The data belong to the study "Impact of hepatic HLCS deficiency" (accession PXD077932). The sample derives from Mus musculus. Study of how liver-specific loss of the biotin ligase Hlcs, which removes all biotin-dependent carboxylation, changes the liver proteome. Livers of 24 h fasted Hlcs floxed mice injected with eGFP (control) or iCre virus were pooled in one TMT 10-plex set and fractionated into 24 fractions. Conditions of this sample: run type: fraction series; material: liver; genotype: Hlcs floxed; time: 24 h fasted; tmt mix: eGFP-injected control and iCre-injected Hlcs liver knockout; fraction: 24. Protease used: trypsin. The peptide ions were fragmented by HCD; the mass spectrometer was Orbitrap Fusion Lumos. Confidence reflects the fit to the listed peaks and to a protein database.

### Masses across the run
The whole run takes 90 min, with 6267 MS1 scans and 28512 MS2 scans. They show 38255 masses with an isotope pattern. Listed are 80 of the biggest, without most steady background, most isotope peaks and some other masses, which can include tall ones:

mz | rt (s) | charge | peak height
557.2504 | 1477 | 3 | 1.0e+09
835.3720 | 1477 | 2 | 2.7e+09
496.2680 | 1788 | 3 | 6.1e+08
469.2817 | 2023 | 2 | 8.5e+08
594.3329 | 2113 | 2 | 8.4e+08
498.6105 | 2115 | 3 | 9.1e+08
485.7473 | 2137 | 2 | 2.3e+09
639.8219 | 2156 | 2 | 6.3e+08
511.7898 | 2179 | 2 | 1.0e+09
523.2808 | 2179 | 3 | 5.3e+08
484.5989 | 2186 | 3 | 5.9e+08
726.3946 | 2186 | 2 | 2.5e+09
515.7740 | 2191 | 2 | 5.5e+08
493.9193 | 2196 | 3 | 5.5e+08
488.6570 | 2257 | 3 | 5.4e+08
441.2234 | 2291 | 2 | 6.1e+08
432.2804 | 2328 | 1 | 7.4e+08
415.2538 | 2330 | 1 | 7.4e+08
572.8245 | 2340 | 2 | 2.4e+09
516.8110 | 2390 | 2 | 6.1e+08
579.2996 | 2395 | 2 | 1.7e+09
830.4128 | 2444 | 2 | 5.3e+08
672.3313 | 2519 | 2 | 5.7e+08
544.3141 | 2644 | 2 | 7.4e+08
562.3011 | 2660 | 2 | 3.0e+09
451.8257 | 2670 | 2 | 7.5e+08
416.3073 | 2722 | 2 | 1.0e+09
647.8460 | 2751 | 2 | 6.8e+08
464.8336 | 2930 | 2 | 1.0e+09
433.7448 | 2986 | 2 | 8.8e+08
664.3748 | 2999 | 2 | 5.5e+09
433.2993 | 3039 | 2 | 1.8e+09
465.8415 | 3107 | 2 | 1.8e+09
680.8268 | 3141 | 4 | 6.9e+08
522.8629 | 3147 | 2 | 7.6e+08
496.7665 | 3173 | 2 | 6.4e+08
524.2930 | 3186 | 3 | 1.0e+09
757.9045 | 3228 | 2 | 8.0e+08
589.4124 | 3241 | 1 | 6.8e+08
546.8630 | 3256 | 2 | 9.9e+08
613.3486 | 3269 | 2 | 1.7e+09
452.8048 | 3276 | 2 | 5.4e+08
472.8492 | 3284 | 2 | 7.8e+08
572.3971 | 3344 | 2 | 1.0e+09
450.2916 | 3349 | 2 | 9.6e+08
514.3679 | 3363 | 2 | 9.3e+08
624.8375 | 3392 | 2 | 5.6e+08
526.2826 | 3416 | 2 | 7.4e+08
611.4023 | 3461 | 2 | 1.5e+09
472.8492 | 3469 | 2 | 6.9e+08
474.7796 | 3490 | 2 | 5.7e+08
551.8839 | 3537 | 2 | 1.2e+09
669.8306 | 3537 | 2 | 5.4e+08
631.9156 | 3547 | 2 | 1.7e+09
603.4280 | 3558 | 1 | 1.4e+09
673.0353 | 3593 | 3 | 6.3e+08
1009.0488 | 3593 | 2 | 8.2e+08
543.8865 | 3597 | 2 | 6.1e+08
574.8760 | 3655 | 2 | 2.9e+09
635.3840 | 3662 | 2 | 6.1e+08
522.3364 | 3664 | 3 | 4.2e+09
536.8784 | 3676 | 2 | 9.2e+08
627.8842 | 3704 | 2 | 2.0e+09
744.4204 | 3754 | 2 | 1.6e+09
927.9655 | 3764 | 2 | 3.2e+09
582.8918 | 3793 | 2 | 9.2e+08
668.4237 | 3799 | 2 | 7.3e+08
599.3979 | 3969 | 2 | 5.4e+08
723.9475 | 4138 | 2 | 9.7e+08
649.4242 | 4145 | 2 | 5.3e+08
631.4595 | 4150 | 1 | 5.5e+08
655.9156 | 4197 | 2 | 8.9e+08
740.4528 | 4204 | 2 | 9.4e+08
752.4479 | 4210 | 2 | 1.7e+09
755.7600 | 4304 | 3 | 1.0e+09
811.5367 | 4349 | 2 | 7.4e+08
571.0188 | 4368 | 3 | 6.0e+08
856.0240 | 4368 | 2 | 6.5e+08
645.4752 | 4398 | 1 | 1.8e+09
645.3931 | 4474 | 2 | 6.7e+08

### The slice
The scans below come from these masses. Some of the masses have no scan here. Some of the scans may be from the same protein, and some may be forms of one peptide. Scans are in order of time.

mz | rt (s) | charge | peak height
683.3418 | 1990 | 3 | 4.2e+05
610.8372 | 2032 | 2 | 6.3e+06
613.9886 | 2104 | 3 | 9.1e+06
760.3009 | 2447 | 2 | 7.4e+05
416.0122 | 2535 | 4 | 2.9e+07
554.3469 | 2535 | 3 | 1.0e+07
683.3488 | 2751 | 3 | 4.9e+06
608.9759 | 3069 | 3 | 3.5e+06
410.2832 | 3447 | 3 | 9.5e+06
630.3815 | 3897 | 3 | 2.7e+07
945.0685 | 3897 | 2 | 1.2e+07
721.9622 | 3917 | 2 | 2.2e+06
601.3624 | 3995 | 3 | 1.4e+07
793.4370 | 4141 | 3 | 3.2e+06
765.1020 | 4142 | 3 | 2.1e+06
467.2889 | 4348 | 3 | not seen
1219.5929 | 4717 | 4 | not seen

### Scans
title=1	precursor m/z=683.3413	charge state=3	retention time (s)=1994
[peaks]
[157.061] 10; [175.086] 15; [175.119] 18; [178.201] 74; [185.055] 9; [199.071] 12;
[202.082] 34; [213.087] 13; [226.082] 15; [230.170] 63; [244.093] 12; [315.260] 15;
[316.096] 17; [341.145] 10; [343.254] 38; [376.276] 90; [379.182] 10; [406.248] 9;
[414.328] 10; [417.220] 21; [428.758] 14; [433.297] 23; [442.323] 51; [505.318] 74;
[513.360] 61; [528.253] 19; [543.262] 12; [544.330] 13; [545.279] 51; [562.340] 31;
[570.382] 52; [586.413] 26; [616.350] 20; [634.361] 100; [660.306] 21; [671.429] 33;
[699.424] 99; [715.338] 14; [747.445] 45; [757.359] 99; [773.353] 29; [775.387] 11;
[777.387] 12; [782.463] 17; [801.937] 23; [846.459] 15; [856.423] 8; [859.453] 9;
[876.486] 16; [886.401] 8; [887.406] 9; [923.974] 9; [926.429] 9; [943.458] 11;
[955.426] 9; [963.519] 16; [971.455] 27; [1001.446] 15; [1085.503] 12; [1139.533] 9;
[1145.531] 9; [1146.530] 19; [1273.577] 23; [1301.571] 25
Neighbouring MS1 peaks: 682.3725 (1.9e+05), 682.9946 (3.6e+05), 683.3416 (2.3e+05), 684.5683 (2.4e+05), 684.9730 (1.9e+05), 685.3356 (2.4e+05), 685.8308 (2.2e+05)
Labelled peaks: 376.276 = y1, 505.318 = y2, 634.361 = y3, 747.445 = y4, 876.486 = y5, 963.519 = y6, 801.937 = y11^2, 859.453 = y12^2, 923.974 = y13^2, 202.082 = b2, 715.338 = b6, 971.455 = b8, 1085.503 = b9, 1301.571 = b11, 616.350 = y3-H2O, 185.055 = b2-NH3, 943.458 = a8, 1273.577 = a11, 230.170 = whole tag
Match: SNEDLRQQNSELEEK(+229.16)
Confidence in the match: confident
Source protein: Golgin subfamily A member 2 (Golga2, Q921M4)

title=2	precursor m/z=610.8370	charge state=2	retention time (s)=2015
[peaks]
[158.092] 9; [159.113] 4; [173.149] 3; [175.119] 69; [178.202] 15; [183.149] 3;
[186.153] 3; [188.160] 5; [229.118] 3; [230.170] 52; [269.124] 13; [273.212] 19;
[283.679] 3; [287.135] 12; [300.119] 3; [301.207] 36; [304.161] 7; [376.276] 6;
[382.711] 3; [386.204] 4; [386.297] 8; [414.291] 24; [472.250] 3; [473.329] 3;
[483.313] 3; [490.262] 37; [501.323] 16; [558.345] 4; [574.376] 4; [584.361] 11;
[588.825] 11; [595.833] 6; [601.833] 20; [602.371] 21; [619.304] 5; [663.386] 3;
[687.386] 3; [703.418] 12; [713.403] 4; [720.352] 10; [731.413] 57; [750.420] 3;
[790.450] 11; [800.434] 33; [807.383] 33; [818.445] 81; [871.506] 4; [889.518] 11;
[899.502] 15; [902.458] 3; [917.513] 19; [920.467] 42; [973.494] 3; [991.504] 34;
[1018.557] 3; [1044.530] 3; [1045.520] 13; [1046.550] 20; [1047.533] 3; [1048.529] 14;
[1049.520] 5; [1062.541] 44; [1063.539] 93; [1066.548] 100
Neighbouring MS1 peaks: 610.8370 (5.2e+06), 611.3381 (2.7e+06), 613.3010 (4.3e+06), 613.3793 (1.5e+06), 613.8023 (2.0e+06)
Labelled peaks: 175.119 = y1, 304.161 = y2, 490.262 = y4, 619.304 = y5, 720.352 = y6, 807.383 = y7, 920.467 = y8, 301.207 = b1, 414.291 = b2, 501.323 = b3, 602.371 = b4, 731.413 = b5, 818.445 = b6, 917.513 = b7, 1046.550 = b8, 158.092 = y1-NH3, 287.135 = y2-NH3, 386.204 = y3-NH3, 472.250 = y4-H2O, 902.458 = y8-H2O, 483.313 = b3-H2O, 584.361 = b4-H2O, 713.403 = b5-H2O, 800.434 = b6-H2O, 899.502 = b7-H2O, 273.212 = a1, 386.297 = a2, 473.329 = a3, 574.376 = a4, 703.418 = a5, 790.450 = a6, 889.518 = a7, 1018.557 = a8, 601.833 = p-H2O^2, 229.118 = VE internal, 230.170 = whole tag
Match: (+229.16)-ALSTESVER
Confidence in the match: confident
Source protein: [Pyruvate dehydrogenase (acetyl-transferring)] kinase isozyme 1, mitochondrial (Pdk1, Q8BFP9)

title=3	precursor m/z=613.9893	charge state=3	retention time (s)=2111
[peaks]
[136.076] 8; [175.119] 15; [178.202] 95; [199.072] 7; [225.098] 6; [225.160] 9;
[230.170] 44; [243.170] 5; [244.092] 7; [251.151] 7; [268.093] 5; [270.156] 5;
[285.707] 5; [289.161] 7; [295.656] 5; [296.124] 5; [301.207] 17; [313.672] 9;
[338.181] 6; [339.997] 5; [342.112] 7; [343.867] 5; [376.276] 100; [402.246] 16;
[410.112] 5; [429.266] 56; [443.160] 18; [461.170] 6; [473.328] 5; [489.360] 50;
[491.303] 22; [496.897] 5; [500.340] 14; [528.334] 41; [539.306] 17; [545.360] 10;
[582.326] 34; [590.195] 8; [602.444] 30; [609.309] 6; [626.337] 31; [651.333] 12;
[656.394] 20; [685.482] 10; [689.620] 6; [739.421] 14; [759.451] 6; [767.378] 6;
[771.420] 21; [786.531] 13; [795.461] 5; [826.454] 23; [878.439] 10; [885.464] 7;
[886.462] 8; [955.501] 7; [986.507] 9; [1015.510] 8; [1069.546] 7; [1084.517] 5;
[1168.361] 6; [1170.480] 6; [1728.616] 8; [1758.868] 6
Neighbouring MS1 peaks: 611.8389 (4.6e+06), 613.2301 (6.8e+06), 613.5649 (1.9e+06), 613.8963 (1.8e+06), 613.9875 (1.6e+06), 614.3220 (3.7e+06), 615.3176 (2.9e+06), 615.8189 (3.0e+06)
Labelled peaks: 175.119 = y1, 289.161 = y2, 402.246 = y3, 539.306 = y4, 270.156 = y4^2, 626.337 = y5, 313.672 = y5^2, 739.421 = y6, 826.454 = y7, 955.501 = y8, 1069.546 = y9, 301.207 = b1, 429.266 = b2, 528.334 = b3, 656.394 = b4, 771.420 = b5, 885.464 = b6, 609.309 = y5-NH3, 1084.517 = b8-NH3, 500.340 = a3, 338.181 = LSH internal, 230.170 = whole tag, 886.462 = b6+i
Match: (+229.16)-AQVQDNESLSHLNR
Confidence in the match: confident
Source protein: Golgin subfamily A member 2 (Golga2, Q921M4)

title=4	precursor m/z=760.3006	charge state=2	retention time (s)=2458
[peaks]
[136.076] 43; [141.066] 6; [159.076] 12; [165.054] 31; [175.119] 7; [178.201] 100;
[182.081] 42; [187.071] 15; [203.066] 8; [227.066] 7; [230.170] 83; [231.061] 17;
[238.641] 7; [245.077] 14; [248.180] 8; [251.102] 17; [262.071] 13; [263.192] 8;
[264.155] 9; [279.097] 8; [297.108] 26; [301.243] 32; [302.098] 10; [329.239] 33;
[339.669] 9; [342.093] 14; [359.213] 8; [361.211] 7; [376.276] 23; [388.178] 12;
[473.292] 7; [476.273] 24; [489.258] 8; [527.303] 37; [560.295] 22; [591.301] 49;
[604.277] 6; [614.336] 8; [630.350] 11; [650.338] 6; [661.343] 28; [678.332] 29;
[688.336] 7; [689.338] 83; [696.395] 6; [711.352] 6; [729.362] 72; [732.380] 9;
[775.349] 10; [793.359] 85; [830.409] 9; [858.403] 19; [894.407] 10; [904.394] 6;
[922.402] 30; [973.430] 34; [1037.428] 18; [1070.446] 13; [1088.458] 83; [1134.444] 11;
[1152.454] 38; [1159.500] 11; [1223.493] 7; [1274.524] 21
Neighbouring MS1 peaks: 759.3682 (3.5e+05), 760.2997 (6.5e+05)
Labelled peaks: 182.081 = y1, 297.108 = y2, 329.239 = b1, 476.273 = b2, 591.301 = b3, 678.332 = b4, 793.359 = b5, 922.402 = b6, 1037.428 = b7, 1152.454 = b8, 1223.493 = b9, 279.097 = y2-H2O, 527.303 = b3-CH4SO, 614.336 = b4-CH4SO, 729.362 = b5-CH4SO, 775.349 = b5-H2O, 858.403 = b6-CH4SO, 904.394 = b6-H2O, 973.430 = b7-CH4SO, 1088.458 = b8-CH4SO, 1134.444 = b8-H2O, 1159.500 = b9-CH4SO, 1274.524 = b10-CH4SO, 301.243 = a1, 650.338 = a4, 894.407 = a6, 302.098 = DDA internal, 136.076 = imm. Y, 230.170 = whole tag
Match: (+229.16)-VM(+15.99)DSDEDDADY
Confidence in the match: confident
Source protein: Programmed cell death protein 5 (Pdcd5, P56812)

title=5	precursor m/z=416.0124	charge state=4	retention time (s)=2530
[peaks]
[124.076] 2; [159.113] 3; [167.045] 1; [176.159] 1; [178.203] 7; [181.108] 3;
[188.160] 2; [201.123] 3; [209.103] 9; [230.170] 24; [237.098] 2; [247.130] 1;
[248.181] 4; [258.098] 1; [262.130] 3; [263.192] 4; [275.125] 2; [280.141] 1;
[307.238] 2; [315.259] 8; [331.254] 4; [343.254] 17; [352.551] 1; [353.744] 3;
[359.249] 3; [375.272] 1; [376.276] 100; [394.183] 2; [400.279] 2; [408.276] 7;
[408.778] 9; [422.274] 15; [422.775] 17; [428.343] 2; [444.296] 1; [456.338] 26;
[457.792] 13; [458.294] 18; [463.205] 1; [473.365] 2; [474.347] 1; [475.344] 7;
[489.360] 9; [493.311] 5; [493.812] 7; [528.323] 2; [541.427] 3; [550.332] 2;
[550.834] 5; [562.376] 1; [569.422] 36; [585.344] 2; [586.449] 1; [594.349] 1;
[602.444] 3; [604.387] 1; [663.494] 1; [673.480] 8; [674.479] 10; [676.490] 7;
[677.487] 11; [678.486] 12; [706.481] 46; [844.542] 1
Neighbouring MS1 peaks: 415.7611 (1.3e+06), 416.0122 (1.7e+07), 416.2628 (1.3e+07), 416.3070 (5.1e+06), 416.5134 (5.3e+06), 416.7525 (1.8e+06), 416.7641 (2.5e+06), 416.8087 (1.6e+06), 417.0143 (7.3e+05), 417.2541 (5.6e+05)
Labelled peaks: 376.276 = y1, 475.344 = y2, 562.376 = y3, 343.254 = b1, 456.338 = b2, 569.422 = b3, 706.481 = b4, 353.744 = b4^2, 422.274 = b5^2, 457.792 = b6^2, 493.311 = b7^2, 550.332 = b8^2, 359.249 = y1-NH3, 594.349 = y9-H2O^2, 315.259 = a1, 428.343 = a2, 541.427 = a3, 678.486 = a4, 181.108 = HA-CO internal, 209.103 = HA internal, 247.130 = HH-CO internal, 275.125 = HH internal, 280.141 = HAA internal, 394.183 = HAAN internal, 230.170 = whole tag
Match: (+229.16)-ILLHHAANSVK(+229.16)
Confidence in the match: confident
Source protein: Succinate-semialdehyde dehydrogenase, mitochondrial (Aldh5a1, Q8BWF0)

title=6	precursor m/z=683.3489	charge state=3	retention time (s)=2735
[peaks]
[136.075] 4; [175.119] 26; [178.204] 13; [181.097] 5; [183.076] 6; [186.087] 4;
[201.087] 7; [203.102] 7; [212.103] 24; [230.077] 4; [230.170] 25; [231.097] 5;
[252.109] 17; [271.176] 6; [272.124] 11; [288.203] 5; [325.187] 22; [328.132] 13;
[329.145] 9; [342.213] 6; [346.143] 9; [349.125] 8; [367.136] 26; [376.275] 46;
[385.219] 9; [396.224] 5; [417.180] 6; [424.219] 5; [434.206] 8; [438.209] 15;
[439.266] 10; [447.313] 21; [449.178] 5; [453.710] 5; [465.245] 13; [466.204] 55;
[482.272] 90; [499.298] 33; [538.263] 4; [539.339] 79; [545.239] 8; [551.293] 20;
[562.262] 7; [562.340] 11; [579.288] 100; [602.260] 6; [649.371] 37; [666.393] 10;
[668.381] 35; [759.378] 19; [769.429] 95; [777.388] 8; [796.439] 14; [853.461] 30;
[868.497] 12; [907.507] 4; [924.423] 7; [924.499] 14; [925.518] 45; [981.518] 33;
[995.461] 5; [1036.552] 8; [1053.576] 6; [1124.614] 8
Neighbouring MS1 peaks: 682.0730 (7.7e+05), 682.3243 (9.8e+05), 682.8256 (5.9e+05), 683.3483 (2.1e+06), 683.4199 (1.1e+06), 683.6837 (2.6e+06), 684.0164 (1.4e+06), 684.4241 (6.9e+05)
Labelled peaks: 376.275 = y1, 539.339 = y2, 668.381 = y3, 769.429 = y4, 385.219 = y4^2, 868.497 = y5, 925.518 = y6, 1053.576 = y7, 1124.614 = y8, 252.109 = b2, 367.136 = b3, 466.204 = b4, 579.288 = b5, 777.388 = b7, 924.423 = b8, 995.461 = b9, 562.262 = b10^2, 907.507 = y6-H2O, 1036.552 = y7-NH3, 349.125 = b3-H2O, 449.178 = b4-NH3, 759.378 = b7-H2O, 453.710 = b8-H2O^2, 438.209 = a4, 551.293 = a5, 186.087 = QG internal, 203.102 = TE-CO internal, 230.077 = ND internal, 231.097 = TE internal, 328.132 = PTM(+15.99)-H2O internal, 329.145 = NDV internal, 346.143 = PTM(+15.99) internal, 417.180 = PTM(+15.99)A internal, 545.239 = PTM(+15.99)AQ internal, 602.260 = PTM(+15.99)AQG internal, 136.075 = imm. Y, 230.170 = whole tag
Match: HNDVIPTM(+15.99)AQGVTEYK(+229.16)
Confidence in the match: confident
Source protein: [Pyruvate dehydrogenase (acetyl-transferring)] kinase isozyme 1, mitochondrial (Pdk1, Q8BFP9)

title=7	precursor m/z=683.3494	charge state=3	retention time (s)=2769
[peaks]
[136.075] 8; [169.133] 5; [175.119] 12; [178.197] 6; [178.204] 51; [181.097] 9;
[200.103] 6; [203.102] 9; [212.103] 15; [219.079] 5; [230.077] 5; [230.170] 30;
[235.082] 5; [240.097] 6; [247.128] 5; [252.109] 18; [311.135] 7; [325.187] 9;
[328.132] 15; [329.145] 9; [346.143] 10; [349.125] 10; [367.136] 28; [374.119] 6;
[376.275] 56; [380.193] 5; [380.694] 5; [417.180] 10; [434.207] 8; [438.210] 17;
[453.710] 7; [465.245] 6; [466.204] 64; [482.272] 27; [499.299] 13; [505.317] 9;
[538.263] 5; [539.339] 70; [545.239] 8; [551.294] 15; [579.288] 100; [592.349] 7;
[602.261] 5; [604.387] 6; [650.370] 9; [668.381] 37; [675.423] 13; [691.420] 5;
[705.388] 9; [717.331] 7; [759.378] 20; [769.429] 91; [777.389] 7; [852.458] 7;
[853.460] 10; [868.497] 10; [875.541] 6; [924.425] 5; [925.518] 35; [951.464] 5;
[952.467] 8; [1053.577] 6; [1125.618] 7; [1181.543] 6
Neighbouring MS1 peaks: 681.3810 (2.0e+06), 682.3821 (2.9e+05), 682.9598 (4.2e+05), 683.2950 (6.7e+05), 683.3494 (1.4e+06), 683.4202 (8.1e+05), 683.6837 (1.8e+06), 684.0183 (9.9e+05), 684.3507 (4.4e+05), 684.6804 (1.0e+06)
The same precursor as scan 6. The peaks in common include scan 6's b8, y1, y2, y3, y4, y5, y6 and y7.
Labelled peaks: 376.275 = y1, 539.339 = y2, 668.381 = y3, 769.429 = y4, 868.497 = y5, 925.518 = y6, 1053.577 = y7, 252.109 = b2, 367.136 = b3, 466.204 = b4, 579.288 = b5, 777.389 = b7, 924.425 = b8, 650.370 = y3-H2O, 235.082 = b2-NH3, 349.125 = b3-H2O, 759.378 = b7-H2O, 380.193 = b7-H2O^2, 453.710 = b8-H2O^2, 438.210 = a4, 551.294 = a5, 200.103 = AQ internal, 219.079 = M(+15.99)A internal, 230.077 = ND internal, 328.132 = PTM(+15.99)-H2O internal, 329.145 = NDV internal, 346.143 = PTM(+15.99) internal, 417.180 = PTM(+15.99)A internal, 545.239 = PTM(+15.99)AQ internal, 602.261 = PTM(+15.99)AQG internal, 136.075 = imm. Y, 230.170 = whole tag
Match: HNDVIPTM(+15.99)AQGVTEYK(+229.16)
Confidence in the match: confident
Source protein: [Pyruvate dehydrogenase (acetyl-transferring)] kinase isozyme 1, mitochondrial (Pdk1, Q8BFP9)

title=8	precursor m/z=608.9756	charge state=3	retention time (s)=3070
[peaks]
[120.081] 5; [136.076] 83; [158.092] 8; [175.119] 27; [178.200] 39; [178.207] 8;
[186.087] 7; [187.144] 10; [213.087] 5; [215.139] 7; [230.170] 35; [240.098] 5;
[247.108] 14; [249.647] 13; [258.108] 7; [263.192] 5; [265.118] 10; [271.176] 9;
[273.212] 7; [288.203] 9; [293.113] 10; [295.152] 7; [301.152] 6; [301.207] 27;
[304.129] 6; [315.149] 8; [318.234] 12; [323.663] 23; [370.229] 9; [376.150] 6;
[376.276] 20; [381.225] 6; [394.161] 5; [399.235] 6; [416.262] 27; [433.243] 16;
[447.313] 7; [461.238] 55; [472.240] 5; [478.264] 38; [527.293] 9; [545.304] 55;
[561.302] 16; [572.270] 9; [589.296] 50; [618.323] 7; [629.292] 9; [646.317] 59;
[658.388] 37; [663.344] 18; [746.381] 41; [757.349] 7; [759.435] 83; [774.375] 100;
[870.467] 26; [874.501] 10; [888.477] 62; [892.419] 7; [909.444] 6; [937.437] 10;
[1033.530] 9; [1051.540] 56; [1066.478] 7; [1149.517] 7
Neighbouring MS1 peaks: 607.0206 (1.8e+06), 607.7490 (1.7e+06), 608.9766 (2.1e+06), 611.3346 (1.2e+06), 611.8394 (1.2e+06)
Labelled peaks: 175.119 = y1, 288.203 = y2, 416.262 = y3, 545.304 = y4, 658.388 = y5, 759.435 = y6, 888.477 = y7, 1051.540 = y8, 301.207 = b1, 461.238 = b2, 589.296 = b3, 646.317 = b4, 774.375 = b5, 937.437 = b6, 1066.478 = b7, 158.092 = y1-NH3, 271.176 = y2-NH3, 399.235 = y3-NH3, 527.293 = y4-H2O, 870.467 = y7-H2O, 1033.530 = y8-H2O, 572.270 = b3-NH3, 629.292 = b4-NH3, 757.349 = b5-NH3, 1149.517 = b8-H2O, 273.212 = a1, 433.243 = a2, 561.302 = a3, 618.323 = a4, 746.381 = a5, 909.444 = a6, 186.087 = QG internal, 187.144 = TI-CO internal, 215.139 = TI internal, 240.098 = EQ-H2O internal, 258.108 = EQ internal, 265.118 = YE-CO internal, 293.113 = YE internal, 376.150 = YET-H2O internal, 394.161 = YET internal, 472.240 = TIEQ internal, 136.076 = imm. Y, 230.170 = whole tag
Match: (+229.16)-AC(+57.02)QGQYETIEQLR
Confidence in the match: confident
Source protein: TBC1 domain family member 10A (Tbc1d10a, P58802)

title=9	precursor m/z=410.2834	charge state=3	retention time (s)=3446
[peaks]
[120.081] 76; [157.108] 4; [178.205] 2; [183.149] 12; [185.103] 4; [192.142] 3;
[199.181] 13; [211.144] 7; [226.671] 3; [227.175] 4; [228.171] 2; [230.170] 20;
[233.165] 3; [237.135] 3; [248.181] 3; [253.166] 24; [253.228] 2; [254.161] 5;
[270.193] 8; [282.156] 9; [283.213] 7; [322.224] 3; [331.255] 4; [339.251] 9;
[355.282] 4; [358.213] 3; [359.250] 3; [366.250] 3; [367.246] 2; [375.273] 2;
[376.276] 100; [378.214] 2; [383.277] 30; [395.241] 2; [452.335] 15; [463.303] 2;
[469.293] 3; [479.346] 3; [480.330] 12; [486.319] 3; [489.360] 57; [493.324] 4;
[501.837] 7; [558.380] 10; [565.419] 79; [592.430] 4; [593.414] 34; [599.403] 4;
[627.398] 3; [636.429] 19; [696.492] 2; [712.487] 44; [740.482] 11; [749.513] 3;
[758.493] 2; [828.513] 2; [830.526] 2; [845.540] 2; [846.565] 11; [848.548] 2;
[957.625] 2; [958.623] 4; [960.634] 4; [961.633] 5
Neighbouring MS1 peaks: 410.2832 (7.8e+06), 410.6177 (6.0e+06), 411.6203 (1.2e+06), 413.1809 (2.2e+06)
Labelled peaks: 376.276 = y1, 489.360 = y2, 636.429 = y3, 749.513 = y4, 846.565 = y5, 501.837 = y6^2, 558.380 = y7^2, 227.175 = b2, 383.277 = b3, 192.142 = b3^2, 480.330 = b4, 593.414 = b5, 740.482 = b6, 359.250 = y1-NH3, 493.324 = y6-NH3^2, 366.250 = b3-NH3, 463.303 = b4-NH3, 199.181 = a2, 355.282 = a3, 452.335 = a4, 565.419 = a5, 712.487 = a6, 183.149 = PI-CO internal, 211.144 = PI internal, 254.161 = RP internal, 270.193 = IR internal, 358.213 = PIF internal, 367.246 = IRP internal, 120.081 = imm. F, 230.170 = whole tag
Match: IIRPIFLK(+229.16)
Confidence in the match: tentative
Alternative assignments: LLRPLFIK(+229.16) - tentative
The sequence fits with Ile and with Leu.
Source protein: Mucin 16 (Muc16, A0A140LJ72)

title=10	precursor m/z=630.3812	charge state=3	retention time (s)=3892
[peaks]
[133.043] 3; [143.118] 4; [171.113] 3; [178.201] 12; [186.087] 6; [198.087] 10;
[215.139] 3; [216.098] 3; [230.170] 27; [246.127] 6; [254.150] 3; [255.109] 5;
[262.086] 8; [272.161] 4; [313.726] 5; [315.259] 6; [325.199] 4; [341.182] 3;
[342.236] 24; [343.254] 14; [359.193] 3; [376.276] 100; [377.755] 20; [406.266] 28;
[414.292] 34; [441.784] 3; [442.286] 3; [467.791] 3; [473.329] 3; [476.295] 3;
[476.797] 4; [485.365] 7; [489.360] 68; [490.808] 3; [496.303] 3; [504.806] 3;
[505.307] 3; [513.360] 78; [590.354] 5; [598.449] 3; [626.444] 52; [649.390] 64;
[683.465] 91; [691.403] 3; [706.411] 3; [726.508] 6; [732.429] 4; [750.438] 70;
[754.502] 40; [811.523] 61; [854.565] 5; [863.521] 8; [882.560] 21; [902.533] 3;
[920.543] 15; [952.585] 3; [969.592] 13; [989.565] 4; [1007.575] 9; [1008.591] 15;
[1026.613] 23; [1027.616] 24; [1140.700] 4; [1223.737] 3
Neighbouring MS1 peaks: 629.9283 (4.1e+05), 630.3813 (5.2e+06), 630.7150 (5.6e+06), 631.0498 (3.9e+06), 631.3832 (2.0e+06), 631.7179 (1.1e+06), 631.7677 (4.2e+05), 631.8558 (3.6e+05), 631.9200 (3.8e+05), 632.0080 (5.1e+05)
Labelled peaks: 376.276 = y1, 489.360 = y2, 649.390 = y3, 325.199 = y3^2, 750.438 = y4, 863.521 = y5, 920.543 = y6, 1007.575 = y7, 343.254 = b1, 414.292 = b2, 513.360 = b3, 626.444 = b4, 683.465 = b5, 754.502 = b6, 811.523 = b7, 882.560 = b8, 969.592 = b9, 1026.613 = b10, 732.429 = y4-H2O, 902.533 = y6-H2O, 989.565 = y7-H2O, 315.259 = a1, 485.365 = a3, 598.449 = a4, 726.508 = a6, 854.565 = a8, 143.118 = AV-CO internal, 171.113 = AV internal, 186.087 = GAG internal, 198.087 = GAS-H2O internal, 215.139 = LT internal, 216.098 = GAS internal, 254.150 = GLT-H2O internal, 262.086 = TC(+57.02) internal, 272.161 = GLT internal, 359.193 = SGLT internal, 133.043 = imm. C(cam), 230.170 = whole tag, 1027.616 = b10+i
Match: (+229.16)-IAVIGAGASGLTC(+57.02)IK(+229.16)
Confidence in the match: confident
Source protein: Flavin-containing monooxygenase 5 (Fmo5, P97872)

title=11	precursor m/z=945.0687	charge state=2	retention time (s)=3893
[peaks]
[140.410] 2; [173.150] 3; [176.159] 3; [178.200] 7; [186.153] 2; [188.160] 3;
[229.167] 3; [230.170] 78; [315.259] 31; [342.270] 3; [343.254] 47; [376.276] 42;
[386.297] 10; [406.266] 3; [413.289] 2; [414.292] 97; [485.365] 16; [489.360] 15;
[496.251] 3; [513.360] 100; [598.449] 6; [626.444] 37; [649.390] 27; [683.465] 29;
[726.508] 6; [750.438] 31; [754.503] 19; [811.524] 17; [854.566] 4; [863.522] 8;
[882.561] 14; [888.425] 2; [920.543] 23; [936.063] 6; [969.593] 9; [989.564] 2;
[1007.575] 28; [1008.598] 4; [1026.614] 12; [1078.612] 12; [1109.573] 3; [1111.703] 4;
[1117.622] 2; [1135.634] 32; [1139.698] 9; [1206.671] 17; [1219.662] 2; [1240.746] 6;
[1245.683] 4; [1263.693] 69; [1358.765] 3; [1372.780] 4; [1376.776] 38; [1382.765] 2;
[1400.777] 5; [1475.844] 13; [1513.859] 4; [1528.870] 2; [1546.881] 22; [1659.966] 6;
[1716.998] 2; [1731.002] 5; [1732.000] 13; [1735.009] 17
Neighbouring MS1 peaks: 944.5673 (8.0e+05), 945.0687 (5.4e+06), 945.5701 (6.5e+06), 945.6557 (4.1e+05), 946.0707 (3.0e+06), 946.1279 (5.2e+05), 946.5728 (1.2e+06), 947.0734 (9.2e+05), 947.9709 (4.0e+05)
The same neutral mass as scan 10, at another charge and at about the same time. Shared peaks include scan 10's b10, y1, y2, y3, y4, y5, y6 and y7.
Labelled peaks: 376.276 = y1, 489.360 = y2, 649.390 = y3, 750.438 = y4, 863.522 = y5, 920.543 = y6, 1007.575 = y7, 1078.612 = y8, 1135.634 = y9, 1206.671 = y10, 1263.693 = y11, 1376.776 = y12, 1475.844 = y13, 1546.881 = y14, 343.254 = b1, 414.292 = b2, 513.360 = b3, 626.444 = b4, 683.465 = b5, 754.503 = b6, 811.524 = b7, 882.561 = b8, 969.593 = b9, 1026.614 = b10, 1139.698 = b11, 1240.746 = b12, 1400.777 = b13, 1513.859 = b14, 989.564 = y7-H2O, 1117.622 = y9-H2O, 1245.683 = y11-H2O, 1358.765 = y12-H2O, 1528.870 = y14-H2O, 1008.598 = b10-H2O, 1382.765 = b13-H2O, 315.259 = a1, 386.297 = a2, 485.365 = a3, 598.449 = a4, 726.508 = a6, 854.566 = a8, 1111.703 = a11, 1372.780 = a13, 936.063 = p-H2O^2, 230.170 = whole tag
Match: (+229.16)-IAVIGAGASGLTC(+57.02)IK(+229.16)
Confidence in the match: confident
Source protein: Flavin-containing monooxygenase 5 (Fmo5, P97872)

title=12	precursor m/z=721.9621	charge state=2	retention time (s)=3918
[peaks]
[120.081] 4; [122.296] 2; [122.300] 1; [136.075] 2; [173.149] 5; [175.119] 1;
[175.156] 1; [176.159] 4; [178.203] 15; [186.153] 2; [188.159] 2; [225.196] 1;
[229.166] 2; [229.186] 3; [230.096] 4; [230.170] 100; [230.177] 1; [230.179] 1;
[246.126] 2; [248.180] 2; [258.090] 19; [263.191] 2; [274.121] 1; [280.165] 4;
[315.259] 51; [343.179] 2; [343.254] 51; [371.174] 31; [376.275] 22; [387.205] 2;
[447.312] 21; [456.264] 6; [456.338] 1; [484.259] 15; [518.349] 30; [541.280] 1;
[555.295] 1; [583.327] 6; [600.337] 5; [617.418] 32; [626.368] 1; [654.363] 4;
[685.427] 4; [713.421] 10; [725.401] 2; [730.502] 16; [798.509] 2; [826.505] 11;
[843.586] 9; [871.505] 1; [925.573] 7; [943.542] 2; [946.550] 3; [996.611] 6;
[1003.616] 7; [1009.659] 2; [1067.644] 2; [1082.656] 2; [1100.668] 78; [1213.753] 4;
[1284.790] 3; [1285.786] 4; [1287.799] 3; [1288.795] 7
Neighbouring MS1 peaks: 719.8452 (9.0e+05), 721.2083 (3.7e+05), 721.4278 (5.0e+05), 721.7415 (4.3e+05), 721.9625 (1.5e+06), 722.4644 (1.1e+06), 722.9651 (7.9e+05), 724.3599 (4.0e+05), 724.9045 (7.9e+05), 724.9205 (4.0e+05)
Labelled peaks: 376.275 = y1, 447.312 = y2, 518.349 = y3, 617.418 = y4, 730.502 = y5, 843.586 = y6, 1003.616 = y7, 1100.668 = y8, 343.254 = b1, 600.337 = b3, 713.421 = b4, 826.505 = b5, 925.573 = b6, 996.611 = b7, 1067.644 = b8, 315.259 = a1, 685.427 = a4, 798.509 = a5, 230.096 = PC(+57.02)-CO internal, 246.126 = C(+57.02)L-CO internal, 258.090 = PC(+57.02) internal, 274.121 = C(+57.02)L internal, 371.174 = PC(+57.02)L internal, 387.205 = C(+57.02)LI internal, 484.259 = PC(+57.02)LI internal, 583.327 = PC(+57.02)LIV internal, 654.363 = PC(+57.02)LIVA internal, 230.170 = whole tag
Match: (+229.16)-IPC(+57.02)LIVAAK(+229.16)
Confidence in the match: confident
Source protein: Mitochondrial Rho GTPase 1 (Rhot1, Q8BG51)

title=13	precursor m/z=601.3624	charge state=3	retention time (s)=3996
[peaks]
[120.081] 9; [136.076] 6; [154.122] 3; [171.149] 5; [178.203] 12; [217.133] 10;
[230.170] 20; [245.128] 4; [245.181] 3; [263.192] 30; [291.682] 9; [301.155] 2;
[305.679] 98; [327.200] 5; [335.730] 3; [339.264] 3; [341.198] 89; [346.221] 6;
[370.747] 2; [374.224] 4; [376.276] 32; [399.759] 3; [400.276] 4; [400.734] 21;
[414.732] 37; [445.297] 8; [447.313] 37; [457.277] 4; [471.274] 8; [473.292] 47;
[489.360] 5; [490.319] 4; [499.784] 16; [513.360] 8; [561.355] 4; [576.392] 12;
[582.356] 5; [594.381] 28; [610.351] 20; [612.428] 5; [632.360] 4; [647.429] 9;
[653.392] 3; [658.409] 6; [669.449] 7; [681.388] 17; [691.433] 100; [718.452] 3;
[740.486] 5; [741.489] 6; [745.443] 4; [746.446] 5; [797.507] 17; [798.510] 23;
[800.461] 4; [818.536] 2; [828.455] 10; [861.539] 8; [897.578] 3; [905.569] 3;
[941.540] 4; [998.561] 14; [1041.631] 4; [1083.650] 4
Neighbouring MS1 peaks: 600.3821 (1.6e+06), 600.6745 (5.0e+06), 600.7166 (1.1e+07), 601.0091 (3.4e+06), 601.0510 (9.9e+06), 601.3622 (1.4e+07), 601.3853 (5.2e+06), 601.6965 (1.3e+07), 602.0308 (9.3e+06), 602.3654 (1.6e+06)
Labelled peaks: 376.276 = y1, 447.313 = y2, 594.381 = y3, 691.433 = y4, 346.221 = y4^2, 861.539 = y6, 561.355 = y8^2, 374.224 = b2, 473.292 = b3, 610.351 = b4, 305.679 = b4^2, 681.388 = b5, 341.198 = b5^2, 828.455 = b6, 414.732 = b6^2, 941.540 = b7, 471.274 = b7^2, 998.561 = b8, 499.784 = b8^2, 445.297 = a3, 582.356 = a4, 653.392 = a5, 800.461 = a6, 217.133 = PF-CO internal, 245.128 = PF internal, 120.081 = imm. F, 230.170 = whole tag
Match: (+229.16)-SGVHAFLGIPFAK(+229.16)
Confidence in the match: confident
Source protein: Pyrethroid hydrolase Ces2a (Ces2a, Q8QZR3)

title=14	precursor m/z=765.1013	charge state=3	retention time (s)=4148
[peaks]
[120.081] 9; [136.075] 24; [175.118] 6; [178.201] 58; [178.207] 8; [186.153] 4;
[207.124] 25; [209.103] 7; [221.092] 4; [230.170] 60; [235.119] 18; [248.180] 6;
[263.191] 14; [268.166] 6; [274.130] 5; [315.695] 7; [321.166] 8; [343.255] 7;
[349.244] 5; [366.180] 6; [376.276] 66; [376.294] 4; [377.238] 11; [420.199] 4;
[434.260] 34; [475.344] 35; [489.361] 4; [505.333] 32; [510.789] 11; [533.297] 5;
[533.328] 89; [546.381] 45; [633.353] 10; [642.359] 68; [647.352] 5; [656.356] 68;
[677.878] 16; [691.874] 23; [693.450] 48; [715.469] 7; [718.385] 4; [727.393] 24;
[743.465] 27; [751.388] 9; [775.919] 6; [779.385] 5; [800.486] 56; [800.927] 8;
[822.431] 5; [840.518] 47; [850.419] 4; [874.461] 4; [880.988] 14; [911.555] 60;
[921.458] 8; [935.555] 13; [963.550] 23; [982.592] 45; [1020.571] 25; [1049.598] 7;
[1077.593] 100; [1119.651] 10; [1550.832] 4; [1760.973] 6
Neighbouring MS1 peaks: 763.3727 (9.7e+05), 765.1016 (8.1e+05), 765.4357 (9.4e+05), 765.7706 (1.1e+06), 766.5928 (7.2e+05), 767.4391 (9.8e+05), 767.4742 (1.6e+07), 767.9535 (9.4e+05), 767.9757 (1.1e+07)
Labelled peaks: 376.276 = y1, 475.344 = y2, 546.381 = y3, 693.450 = y4, 840.518 = y5, 911.555 = y6, 982.592 = y7, 1119.651 = y8, 1550.832 = y13, 775.919 = y13^2, 1760.973 = y15, 880.988 = y15^2, 377.238 = b1, 434.260 = b2, 533.328 = b3, 743.465 = b5, 800.486 = b6, 963.550 = b7, 1020.571 = b8, 1077.593 = b9, 656.356 = b11^2, 691.874 = b12^2, 727.393 = b13^2, 800.927 = b14^2, 874.461 = b15^2, 647.352 = b11-H2O^2, 718.385 = b13-H2O^2, 349.244 = a1, 505.333 = a3, 715.469 = a5, 935.555 = a7, 1049.598 = a9, 207.124 = PH-CO internal, 209.103 = HA internal, 221.092 = GY internal, 235.119 = PH internal, 268.166 = PLG internal, 366.180 = AFF internal, 120.081 = imm. F, 136.075 = imm. Y, 230.170 = whole tag
Match: (+229.16)-FGVPLGYGGPHAAFFAVK(+229.16)
Confidence in the match: confident
Source protein: Glycine dehydrogenase (decarboxylating), mitochondrial (Gldc, Q91W43)

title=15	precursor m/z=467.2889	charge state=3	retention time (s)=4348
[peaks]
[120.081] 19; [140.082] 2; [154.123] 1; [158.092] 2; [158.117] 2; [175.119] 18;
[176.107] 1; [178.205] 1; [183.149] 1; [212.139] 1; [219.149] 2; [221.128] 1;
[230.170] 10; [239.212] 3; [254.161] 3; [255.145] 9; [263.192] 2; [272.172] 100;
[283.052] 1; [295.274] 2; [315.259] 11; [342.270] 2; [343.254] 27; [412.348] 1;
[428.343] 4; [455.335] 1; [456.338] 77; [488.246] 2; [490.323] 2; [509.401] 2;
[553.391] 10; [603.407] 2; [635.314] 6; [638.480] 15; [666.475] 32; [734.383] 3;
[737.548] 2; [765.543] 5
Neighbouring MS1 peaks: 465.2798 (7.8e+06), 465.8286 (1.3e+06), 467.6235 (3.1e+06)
Labelled peaks: 175.119 = y1, 272.172 = y2, 488.246 = y4, 635.314 = y5, 734.383 = y6, 343.254 = b1, 456.338 = b2, 553.391 = b3, 666.475 = b4, 765.543 = b5, 158.092 = y1-NH3, 254.161 = y2-H2O, 255.145 = y2-NH3, 315.259 = a1, 428.343 = a2, 638.480 = a4, 737.548 = a5, 120.081 = imm. F, 230.170 = whole tag
Match: (+229.16)-ILPLVFTDPR
Confidence in the match: confident
Source protein: Flavin-containing monooxygenase 5 (Fmo5, P97872)

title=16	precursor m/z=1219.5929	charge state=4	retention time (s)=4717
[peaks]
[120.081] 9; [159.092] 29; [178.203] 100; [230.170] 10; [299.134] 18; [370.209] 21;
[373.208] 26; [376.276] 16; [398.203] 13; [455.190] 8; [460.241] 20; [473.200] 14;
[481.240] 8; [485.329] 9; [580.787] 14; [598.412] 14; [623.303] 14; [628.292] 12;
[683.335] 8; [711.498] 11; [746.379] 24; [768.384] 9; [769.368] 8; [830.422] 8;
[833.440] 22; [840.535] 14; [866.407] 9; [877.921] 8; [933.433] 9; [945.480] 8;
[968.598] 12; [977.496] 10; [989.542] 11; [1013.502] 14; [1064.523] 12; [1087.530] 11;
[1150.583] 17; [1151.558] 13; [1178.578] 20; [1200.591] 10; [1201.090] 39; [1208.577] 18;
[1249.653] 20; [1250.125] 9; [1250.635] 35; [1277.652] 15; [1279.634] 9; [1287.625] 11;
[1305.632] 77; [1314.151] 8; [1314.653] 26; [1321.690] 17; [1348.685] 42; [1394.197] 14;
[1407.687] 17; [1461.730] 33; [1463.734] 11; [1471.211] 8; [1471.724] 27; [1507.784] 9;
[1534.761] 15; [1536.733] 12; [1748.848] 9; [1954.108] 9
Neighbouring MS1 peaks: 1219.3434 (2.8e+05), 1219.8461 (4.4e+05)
Labelled peaks: -
Match: no reliable match

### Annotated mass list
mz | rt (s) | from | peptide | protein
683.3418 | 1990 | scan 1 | SNEDLRQQNSELEEK(+229.16) | Golga2
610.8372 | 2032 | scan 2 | (+229.16)-ALSTESVER | Pdk1
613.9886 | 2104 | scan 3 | (+229.16)-AQVQDNESLSHLNR | Golga2
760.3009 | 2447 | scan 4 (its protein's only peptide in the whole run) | (+229.16)-VM(+15.99)DSDEDDADY | Pdcd5 (rests on one peptide)
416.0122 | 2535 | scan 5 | (+229.16)-ILLHHAANSVK(+229.16) | Aldh5a1
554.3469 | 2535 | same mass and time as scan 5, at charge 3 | (+229.16)-ILLHHAANSVK(+229.16) | Aldh5a1
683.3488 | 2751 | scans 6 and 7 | HNDVIPTM(+15.99)AQGVTEYK(+229.16) | Pdk1
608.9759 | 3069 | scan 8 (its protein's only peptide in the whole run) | (+229.16)-AC(+57.02)QGQYETIEQLR | Tbc1d10a (rests on one peptide)
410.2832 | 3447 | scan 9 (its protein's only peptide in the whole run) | IIRPIFLK(+229.16) (I or L uncertain) | Muc16 (rests on one peptide)
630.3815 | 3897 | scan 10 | (+229.16)-IAVIGAGASGLTC(+57.02)IK(+229.16) | Fmo5
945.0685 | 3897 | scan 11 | (+229.16)-IAVIGAGASGLTC(+57.02)IK(+229.16) | Fmo5
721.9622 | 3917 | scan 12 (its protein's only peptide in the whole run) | (+229.16)-IPC(+57.02)LIVAAK(+229.16) | Rhot1 (rests on one peptide)
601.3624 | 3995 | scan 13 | (+229.16)-SGVHAFLGIPFAK(+229.16) | Ces2a
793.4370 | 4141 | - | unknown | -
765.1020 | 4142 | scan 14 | (+229.16)-FGVPLGYGGPHAAFFAVK(+229.16) | Gldc
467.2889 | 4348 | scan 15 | (+229.16)-ILPLVFTDPR | Fmo5
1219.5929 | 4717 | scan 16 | unknown | -

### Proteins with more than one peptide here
- Scans 1 and 3: 2 peptides of Golgin subfamily A member 2 (Golga2, Q921M4). These scans cover residues 306-320 and 485-498 of its 999 residues.
- Scans 2, 6 and 7: 2 peptides of [Pyruvate dehydrogenase (acetyl-transferring)] kinase isozyme 1, mitochondrial (Pdk1, Q8BFP9). These scans cover residues 149-164 and 389-397 of its 434 residues.
- Scans 10, 11 and 15: 2 peptides of Flavin-containing monooxygenase 5 (Fmo5, P97872). These scans cover residues 6-20 and 449-458 of its 533 residues.